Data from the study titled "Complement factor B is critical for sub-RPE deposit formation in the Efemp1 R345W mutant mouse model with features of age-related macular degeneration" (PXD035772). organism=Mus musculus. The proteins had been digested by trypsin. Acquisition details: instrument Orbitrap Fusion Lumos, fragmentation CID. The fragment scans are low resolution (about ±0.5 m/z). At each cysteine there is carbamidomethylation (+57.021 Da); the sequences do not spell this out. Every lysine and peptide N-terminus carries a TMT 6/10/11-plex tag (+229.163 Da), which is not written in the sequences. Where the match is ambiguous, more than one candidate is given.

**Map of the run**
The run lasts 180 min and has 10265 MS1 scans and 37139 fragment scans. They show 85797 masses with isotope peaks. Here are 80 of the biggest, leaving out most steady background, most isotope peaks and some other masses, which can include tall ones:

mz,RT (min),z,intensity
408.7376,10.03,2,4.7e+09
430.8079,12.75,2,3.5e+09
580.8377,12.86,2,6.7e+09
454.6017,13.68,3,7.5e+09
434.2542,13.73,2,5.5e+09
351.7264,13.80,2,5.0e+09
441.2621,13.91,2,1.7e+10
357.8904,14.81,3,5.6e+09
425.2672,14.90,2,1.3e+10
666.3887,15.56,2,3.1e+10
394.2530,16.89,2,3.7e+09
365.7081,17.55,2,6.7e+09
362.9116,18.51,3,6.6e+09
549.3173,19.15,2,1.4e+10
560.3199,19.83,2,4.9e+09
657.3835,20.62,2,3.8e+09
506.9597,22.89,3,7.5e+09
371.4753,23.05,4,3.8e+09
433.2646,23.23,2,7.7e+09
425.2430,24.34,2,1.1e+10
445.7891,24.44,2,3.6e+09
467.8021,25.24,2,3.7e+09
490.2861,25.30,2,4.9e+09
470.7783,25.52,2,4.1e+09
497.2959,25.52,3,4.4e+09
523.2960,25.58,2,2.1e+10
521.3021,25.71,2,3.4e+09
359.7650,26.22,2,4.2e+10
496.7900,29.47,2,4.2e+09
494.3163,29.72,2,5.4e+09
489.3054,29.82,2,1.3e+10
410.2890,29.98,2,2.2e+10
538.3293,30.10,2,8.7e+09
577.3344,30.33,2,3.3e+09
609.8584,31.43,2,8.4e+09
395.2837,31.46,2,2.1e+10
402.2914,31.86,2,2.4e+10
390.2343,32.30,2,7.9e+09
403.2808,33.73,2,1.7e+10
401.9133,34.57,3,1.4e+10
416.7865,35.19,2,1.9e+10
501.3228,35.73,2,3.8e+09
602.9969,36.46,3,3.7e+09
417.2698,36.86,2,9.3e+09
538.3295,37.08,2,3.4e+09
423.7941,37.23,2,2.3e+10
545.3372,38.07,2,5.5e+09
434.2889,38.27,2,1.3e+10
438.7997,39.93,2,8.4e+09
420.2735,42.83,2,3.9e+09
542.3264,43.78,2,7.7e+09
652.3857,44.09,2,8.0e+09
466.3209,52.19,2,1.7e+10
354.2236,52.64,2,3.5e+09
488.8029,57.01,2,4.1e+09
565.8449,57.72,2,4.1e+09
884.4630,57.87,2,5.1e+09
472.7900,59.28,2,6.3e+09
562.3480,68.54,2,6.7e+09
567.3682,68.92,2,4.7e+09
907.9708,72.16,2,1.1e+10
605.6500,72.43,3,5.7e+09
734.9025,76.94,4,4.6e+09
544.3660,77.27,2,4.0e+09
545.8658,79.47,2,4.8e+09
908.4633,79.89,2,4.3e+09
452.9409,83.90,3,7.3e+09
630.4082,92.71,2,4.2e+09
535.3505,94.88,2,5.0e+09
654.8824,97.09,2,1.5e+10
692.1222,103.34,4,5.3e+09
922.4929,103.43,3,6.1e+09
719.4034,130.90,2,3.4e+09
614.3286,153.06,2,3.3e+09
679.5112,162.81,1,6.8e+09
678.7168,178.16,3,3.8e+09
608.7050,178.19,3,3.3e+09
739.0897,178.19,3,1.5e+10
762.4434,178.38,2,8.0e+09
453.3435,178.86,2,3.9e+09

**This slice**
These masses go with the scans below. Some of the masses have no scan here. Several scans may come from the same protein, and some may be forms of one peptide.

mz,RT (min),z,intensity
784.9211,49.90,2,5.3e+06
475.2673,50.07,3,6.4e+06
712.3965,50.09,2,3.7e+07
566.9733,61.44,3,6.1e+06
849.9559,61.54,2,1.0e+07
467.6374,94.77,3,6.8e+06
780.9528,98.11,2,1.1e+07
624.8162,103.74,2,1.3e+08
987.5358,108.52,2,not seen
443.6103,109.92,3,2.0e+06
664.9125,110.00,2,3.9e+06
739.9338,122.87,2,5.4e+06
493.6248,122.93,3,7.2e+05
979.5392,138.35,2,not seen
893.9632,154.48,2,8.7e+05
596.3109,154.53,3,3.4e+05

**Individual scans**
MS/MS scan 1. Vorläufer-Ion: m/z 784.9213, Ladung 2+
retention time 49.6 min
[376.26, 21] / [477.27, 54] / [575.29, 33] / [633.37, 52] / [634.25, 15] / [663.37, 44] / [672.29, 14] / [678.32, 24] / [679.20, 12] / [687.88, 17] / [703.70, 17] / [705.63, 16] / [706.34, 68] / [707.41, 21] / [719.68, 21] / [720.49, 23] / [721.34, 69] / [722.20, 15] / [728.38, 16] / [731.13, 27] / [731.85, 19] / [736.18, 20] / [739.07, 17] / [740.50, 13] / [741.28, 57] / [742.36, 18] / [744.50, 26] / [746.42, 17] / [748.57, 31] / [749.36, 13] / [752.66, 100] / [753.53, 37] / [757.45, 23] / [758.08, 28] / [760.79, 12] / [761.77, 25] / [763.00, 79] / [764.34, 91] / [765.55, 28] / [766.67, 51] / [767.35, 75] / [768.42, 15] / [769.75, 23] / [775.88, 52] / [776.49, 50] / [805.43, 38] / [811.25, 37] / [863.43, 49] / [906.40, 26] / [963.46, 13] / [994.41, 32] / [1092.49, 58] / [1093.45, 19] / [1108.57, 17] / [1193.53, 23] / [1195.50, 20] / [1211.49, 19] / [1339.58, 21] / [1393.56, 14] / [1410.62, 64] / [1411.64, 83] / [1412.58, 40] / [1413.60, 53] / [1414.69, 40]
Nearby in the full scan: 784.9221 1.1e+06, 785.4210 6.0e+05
Top candidate: GSSNMVTGETK [near certain]
Protein: Synaptic vesicle membrane protein VAT-1 homolog-like (Vat1l, Q80TB8)
Peaks accounted for:
376.26 → y(1)
477.27 → y(2)
663.37 → y(4)
764.34 → y(5)
863.43 → y(6)
994.41 → y(7)
1108.57 → y(8)
1195.50 → y(9)
575.29 → b(4)
706.34 → b(5)
805.43 → b(6)
906.40 → b(7)
963.46 → b(8)
1092.49 → b(9)
1193.53 → b(10)
746.42 → y(5)-H2O
678.32 → a(5)
775.88 → precursor-H2O²⁺
707.41 → b(5) 13C
1093.45 → b(9) 13C

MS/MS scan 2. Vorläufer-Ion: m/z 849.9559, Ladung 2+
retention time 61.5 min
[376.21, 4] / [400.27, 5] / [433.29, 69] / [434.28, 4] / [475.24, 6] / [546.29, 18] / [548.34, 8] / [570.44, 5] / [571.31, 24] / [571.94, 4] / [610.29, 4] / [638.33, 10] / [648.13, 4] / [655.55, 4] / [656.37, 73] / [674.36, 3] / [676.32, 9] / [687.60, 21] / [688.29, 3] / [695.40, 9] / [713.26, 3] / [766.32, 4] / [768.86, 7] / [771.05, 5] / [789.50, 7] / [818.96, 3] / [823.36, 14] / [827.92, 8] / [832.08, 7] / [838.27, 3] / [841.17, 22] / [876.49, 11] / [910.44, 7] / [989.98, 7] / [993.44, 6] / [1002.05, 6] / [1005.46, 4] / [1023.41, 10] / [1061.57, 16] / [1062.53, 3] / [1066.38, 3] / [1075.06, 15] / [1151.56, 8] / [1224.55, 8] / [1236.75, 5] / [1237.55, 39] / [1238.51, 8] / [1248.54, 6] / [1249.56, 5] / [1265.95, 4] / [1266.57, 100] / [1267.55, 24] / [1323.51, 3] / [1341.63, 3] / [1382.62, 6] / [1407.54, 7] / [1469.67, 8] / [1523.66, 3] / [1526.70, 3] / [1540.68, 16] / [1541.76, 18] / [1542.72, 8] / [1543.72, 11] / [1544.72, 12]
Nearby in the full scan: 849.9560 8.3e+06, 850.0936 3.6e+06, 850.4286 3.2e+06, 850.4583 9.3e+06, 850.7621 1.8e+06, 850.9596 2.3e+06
Top candidate: SGTYGQSLQDGK [near certain]
Protein: Predicted gene 12888 (Gm12888, Q3UW77)
Peaks accounted for:
376.21 → y(1)
433.29 → y(2)
548.34 → y(3)
676.32 → y(4)
789.50 → y(5)
876.49 → y(6)
1061.57 → y(8)
1224.55 → y(9)
1382.62 → y(11)
475.24 → b(3)
638.33 → b(4)
695.40 → b(5)
823.36 → b(6)
910.44 → b(7)
1023.41 → b(8)
1151.56 → b(9)
1266.57 → b(10)
1323.51 → b(11)
1005.46 → b(8)-H2O
1248.54 → b(10)-H2O
610.29 → a(4)
841.17 → precursor-H2O²⁺
434.28 → y(2) 13C
1062.53 → y(8) 13C
1267.55 → b(10) 13C

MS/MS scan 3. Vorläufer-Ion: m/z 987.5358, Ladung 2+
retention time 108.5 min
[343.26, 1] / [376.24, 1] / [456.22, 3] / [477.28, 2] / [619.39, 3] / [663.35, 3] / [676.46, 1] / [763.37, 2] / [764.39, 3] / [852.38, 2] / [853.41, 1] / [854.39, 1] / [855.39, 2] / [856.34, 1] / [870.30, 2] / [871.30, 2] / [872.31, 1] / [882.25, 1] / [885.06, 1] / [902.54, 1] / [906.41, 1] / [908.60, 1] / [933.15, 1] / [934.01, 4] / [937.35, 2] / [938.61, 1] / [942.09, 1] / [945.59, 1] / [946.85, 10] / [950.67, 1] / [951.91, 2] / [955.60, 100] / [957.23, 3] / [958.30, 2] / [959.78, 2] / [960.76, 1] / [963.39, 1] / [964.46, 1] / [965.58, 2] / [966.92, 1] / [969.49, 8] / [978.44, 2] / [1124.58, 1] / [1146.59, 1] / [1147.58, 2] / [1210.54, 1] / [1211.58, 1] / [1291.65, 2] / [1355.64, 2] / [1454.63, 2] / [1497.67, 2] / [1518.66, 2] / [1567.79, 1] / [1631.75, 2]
Compared with scan 1, this peptide measures about 405.23 Da heavier. Recurring here: scan 1's y(1), y(2), y(4) and y(5). Shifted by that mass: that scan's b(9) to 1497.67 (b(12) here).
Top candidate: ILYGSSNM(+15.99)VTGETK [near certain]
Protein: Synaptic vesicle membrane protein VAT-1 homolog-like (Vat1l, Q80TB8)
Peaks accounted for:
376.24 → y(1)
477.28 → y(2)
663.35 → y(4)
764.39 → y(5)
1631.75 → y(13)
456.22 → b(2)
619.39 → b(3)
1497.67 → b(12)

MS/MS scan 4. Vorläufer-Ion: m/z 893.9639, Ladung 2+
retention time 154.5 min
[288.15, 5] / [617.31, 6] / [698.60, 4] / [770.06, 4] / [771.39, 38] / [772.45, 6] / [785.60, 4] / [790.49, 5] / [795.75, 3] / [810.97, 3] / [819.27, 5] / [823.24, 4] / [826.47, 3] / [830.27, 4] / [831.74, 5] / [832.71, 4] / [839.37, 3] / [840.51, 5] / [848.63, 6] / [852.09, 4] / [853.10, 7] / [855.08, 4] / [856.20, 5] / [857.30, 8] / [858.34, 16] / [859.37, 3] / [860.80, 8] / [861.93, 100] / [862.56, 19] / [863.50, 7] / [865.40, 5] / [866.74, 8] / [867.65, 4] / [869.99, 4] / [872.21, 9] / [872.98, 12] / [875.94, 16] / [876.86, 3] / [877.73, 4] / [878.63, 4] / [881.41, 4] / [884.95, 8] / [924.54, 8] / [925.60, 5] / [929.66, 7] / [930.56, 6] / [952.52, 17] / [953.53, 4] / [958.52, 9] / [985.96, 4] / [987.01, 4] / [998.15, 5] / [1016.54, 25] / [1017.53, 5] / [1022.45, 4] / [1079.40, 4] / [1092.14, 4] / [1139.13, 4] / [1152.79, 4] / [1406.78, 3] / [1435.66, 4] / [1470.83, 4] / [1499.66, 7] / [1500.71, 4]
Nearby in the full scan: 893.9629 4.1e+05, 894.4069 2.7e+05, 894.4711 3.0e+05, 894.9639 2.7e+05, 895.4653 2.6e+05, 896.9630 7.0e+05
Top candidate: SPELDPM(+15.99)AALNDIR [very likely]
Protein: N-chimaerin (Chn1, Q91V57)
Peaks accounted for:
288.15 → y(2)
1016.54 → y(9)
1470.83 → y(13)
771.39 → b(5)
1499.66 → b(12)
840.51 → a(6)
884.95 → precursor-H2O²⁺
1017.53 → y(9) 13C
1500.71 → b(12) 13C

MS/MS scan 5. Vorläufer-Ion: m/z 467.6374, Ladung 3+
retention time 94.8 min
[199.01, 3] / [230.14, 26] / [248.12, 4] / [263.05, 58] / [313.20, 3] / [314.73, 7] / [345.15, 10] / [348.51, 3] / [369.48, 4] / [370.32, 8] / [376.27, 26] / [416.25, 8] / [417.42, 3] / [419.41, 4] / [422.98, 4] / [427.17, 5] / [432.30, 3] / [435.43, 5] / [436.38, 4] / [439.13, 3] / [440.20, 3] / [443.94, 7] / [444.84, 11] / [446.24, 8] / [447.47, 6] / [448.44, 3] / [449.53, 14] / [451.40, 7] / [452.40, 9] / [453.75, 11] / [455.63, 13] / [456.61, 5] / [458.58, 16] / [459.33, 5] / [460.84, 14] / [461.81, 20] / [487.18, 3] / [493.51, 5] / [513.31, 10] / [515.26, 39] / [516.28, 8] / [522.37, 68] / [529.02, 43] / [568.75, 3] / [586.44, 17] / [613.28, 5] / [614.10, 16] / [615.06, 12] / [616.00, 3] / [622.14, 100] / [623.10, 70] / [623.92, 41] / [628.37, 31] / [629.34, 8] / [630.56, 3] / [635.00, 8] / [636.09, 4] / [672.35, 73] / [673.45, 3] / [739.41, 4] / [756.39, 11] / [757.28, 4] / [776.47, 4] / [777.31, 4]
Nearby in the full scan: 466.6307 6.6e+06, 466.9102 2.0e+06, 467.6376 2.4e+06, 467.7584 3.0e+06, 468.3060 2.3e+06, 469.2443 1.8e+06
Top candidate: DAVLQLRK [near certain]
Protein: Mitochondrial nicotinamide adenine dinucleotide transporter SLC25A51 (Slc25a51, Q5HZI9)
Peaks accounted for:
376.27 → y(1)
443.94 → y(5)²⁺
529.02 → y(7)²⁺
345.15 → b(1)
416.25 → b(2)
515.26 → b(3)
628.37 → b(4)
756.39 → b(5)
513.31 → b(7)²⁺
461.81 → precursor-H2O³⁺
417.42 → b(2) 13C
516.28 → b(3) 13C
629.34 → b(4) 13C
757.28 → b(5) 13C

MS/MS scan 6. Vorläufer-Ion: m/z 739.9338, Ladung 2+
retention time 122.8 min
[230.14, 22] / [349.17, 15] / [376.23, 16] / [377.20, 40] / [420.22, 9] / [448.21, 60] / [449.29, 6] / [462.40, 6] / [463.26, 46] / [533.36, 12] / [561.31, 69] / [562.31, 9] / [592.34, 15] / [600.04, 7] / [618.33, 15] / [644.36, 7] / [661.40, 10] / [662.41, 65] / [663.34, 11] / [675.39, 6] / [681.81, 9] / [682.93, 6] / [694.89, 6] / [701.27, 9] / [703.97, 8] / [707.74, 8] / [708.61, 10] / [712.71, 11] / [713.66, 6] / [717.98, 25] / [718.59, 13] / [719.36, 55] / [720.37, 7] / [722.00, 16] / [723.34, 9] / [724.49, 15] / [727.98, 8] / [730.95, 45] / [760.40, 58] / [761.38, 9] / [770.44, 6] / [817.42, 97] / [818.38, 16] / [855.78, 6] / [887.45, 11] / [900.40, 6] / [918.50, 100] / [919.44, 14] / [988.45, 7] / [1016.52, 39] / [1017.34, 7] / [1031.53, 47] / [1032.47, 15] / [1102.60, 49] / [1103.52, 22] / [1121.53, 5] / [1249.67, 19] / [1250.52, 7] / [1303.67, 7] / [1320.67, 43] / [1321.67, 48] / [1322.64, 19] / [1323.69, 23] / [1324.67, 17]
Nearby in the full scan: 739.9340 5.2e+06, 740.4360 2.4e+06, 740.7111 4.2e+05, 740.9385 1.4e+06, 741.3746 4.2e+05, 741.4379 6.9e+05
Top candidate: FALTGPAESK [near certain]
Protein: Guanine nucleotide-binding protein G(z) subunit alpha (Gnaz, O70443)
Peaks accounted for:
376.23 → y(1)
463.26 → y(2)
592.34 → y(3)
663.34 → y(4)
760.40 → y(5)
817.42 → y(6)
918.50 → y(7)
1031.53 → y(8)
1102.60 → y(9)
377.20 → b(1)
448.21 → b(2)
561.31 → b(3)
662.41 → b(4)
719.36 → b(5)
887.45 → b(7)
1016.52 → b(8)
900.40 → y(7)-H2O
644.36 → b(4)-H2O
349.17 → a(1)
420.22 → a(2)
533.36 → a(3)
988.45 → a(8)
730.95 → precursor-H2O²⁺
449.29 → b(2) 13C
562.31 → b(3) 13C
720.37 → b(5) 13C
761.38 → y(5) 13C
818.38 → y(6) 13C
919.44 → y(7) 13C
1017.34 → b(8) 13C
1032.47 → y(8) 13C

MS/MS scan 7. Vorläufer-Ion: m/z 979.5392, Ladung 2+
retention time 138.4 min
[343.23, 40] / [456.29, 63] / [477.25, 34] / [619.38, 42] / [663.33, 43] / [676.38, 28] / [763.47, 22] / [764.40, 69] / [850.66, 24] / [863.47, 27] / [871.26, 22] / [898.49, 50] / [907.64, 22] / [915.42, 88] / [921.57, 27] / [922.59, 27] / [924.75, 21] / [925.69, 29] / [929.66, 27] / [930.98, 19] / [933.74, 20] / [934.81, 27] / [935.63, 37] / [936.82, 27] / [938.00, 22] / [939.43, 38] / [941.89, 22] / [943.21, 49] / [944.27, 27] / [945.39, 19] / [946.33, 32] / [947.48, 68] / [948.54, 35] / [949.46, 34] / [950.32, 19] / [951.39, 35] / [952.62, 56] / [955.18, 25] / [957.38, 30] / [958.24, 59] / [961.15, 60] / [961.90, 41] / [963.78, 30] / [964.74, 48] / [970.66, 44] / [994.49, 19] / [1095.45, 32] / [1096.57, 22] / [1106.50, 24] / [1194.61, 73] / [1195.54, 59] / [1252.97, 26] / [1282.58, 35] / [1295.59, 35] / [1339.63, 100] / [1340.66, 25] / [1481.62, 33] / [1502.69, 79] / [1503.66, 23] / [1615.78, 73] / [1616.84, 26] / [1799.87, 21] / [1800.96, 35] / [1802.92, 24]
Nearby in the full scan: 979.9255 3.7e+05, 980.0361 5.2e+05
Relative to scan 3, the neutral mass is about 15.99 Da lighter. The peaks in common include that scan's b(2), b(3), y(2), y(4) and y(5). Moved by the same mass: scan 3's b(12) to 1481.62, y(13) to 1615.78.
Top candidate: ILYGSSNMVTGETK [near certain]
Protein: Synaptic vesicle membrane protein VAT-1 homolog-like (Vat1l, Q80TB8)
Peaks accounted for:
477.25 → y(2)
663.33 → y(4)
764.40 → y(5)
863.47 → y(6)
994.49 → y(7)
1195.54 → y(9)
1282.58 → y(10)
1339.63 → y(11)
1502.69 → y(12)
1615.78 → y(13)
343.23 → b(1)
456.29 → b(2)
619.38 → b(3)
676.38 → b(4)
763.47 → b(5)
1095.45 → b(8)
1194.61 → b(9)
1295.59 → b(10)
1481.62 → b(12)
947.48 → b(7)-NH3
970.66 → precursor-H2O²⁺
948.54 → b(7)-NH3 13C
1096.57 → b(8) 13C
1340.66 → y(11) 13C
1503.66 → y(12) 13C
1616.84 → y(13) 13C

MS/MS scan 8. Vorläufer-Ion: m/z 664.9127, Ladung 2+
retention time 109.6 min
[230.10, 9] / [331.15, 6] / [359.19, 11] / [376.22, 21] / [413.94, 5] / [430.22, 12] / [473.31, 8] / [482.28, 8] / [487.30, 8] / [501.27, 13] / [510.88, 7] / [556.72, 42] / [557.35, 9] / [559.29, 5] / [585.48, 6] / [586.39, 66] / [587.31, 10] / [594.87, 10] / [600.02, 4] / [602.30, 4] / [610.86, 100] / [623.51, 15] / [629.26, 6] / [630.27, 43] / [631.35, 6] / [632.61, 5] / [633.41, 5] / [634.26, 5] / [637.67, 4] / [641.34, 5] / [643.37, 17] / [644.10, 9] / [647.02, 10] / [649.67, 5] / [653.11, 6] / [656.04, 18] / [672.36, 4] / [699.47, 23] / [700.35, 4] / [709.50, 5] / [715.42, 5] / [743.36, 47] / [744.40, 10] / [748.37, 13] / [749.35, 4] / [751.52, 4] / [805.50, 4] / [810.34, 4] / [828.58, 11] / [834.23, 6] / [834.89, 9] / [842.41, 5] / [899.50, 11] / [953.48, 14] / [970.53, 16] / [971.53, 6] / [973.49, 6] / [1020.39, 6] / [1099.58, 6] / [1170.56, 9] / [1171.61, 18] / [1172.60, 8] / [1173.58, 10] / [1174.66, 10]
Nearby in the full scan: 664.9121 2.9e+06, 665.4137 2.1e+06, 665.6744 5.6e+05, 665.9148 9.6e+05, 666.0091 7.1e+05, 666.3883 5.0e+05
Top candidate: EAAELPIK [near certain]
Protein: Zinc transporter ZIP10 (Slc39a10, Q6P5F6)
Peaks accounted for:
376.22 → y(1)
586.39 → y(3)
699.47 → y(4)
828.58 → y(5)
899.50 → y(6)
970.53 → y(7)
359.19 → b(1)
430.22 → b(2)
501.27 → b(3)
630.27 → b(4)
743.36 → b(5)
953.48 → b(7)
331.15 → a(1)
473.31 → a(3)
602.30 → a(4)
715.42 → a(5)
656.04 → precursor-H2O²⁺
587.31 → y(3) 13C
631.35 → b(4) 13C
700.35 → y(4) 13C
744.40 → b(5) 13C
971.53 → y(7) 13C

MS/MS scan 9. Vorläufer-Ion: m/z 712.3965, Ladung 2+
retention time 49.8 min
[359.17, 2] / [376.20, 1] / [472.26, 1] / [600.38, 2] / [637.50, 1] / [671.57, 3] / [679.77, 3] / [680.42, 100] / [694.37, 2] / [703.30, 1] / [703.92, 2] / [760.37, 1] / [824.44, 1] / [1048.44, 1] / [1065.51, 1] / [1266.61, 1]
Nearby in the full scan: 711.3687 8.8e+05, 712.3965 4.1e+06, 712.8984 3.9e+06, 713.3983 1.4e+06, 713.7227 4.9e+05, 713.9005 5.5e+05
Top candidate: ELQTAM(+15.99)EK [very likely]
Protein: MAGUK p55 subfamily member 2 (Mpp2, Q9WV34)
Peaks accounted for:
376.20 → y(1)
472.26 → b(2)

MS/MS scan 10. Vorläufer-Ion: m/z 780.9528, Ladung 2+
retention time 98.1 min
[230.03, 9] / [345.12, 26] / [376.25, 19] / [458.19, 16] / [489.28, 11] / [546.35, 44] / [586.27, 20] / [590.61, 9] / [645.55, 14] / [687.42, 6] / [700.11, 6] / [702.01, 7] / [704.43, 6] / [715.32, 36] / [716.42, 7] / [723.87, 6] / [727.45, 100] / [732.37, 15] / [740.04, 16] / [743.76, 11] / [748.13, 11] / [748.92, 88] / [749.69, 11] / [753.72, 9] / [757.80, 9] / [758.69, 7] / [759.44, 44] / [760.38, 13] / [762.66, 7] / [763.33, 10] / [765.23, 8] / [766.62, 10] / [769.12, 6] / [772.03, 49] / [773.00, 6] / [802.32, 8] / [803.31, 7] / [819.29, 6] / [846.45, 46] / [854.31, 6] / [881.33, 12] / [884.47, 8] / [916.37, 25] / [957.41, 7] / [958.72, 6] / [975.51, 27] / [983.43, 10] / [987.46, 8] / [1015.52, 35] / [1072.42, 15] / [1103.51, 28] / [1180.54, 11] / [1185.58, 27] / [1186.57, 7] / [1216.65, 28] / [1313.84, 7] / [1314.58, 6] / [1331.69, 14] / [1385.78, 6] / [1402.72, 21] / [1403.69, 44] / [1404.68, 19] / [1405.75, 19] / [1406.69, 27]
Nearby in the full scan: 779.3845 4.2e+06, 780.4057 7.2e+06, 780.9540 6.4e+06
Top candidate: DLQESNVGLK [near certain]
Protein: Septin-6 (Septin6, Q9R1T4)
Peaks accounted for:
376.25 → y(1)
489.28 → y(2)
546.35 → y(3)
645.55 → y(4)
759.44 → y(5)
846.45 → y(6)
975.51 → y(7)
1103.51 → y(8)
1216.65 → y(9)
345.12 → b(1)
458.19 → b(2)
586.27 → b(3)
715.32 → b(4)
802.32 → b(5)
916.37 → b(6)
1015.52 → b(7)
1072.42 → b(8)
1185.58 → b(9)
957.41 → y(7)-H2O
687.42 → a(4)
987.46 → a(7)
772.03 → precursor-H2O²⁺
716.42 → b(4) 13C
760.38 → y(5) 13C
1186.57 → b(9) 13C

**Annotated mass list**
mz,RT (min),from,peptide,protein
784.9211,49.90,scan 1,GSSNMVTGETK,Vat1l
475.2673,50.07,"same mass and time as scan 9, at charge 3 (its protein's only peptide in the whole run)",ELQTAM(+15.99)EK,Mpp2 (rests on one peptide)
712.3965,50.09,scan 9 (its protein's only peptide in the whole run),ELQTAM(+15.99)EK,Mpp2 (rests on one peptide)
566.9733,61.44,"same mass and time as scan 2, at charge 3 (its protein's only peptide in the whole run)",SGTYGQSLQDGK,Predicted gene 12888 (Q3UW77) (rests on one peptide)
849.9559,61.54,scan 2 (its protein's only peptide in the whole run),SGTYGQSLQDGK,Predicted gene 12888 (Q3UW77) (rests on one peptide)
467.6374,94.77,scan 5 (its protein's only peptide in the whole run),DAVLQLRK,Slc25a51 (rests on one peptide)
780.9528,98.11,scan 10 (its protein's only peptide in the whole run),DLQESNVGLK,Septin6 (rests on one peptide)
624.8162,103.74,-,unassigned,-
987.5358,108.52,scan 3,ILYGSSNM(+15.99)VTGETK,Vat1l
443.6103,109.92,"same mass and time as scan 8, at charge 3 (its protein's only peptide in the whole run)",EAAELPIK,Slc39a10 (rests on one peptide)
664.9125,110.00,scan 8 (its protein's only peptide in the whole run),EAAELPIK,Slc39a10 (rests on one peptide)
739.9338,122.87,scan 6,FALTGPAESK,Gnaz
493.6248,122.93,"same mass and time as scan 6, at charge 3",FALTGPAESK,Gnaz
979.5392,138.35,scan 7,ILYGSSNMVTGETK,Vat1l
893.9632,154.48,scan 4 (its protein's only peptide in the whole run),SPELDPM(+15.99)AALNDIR,Chn1 (rests on one peptide)
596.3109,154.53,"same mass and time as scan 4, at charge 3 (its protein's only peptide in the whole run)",SPELDPM(+15.99)AALNDIR,Chn1 (rests on one peptide)

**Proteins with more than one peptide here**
- Scans 1, 3 and 7: 2 peptides of Synaptic vesicle membrane protein VAT-1 homolog-like (Vat1l, Q80TB8). These scans cover residues 271-284 of its 417 residues.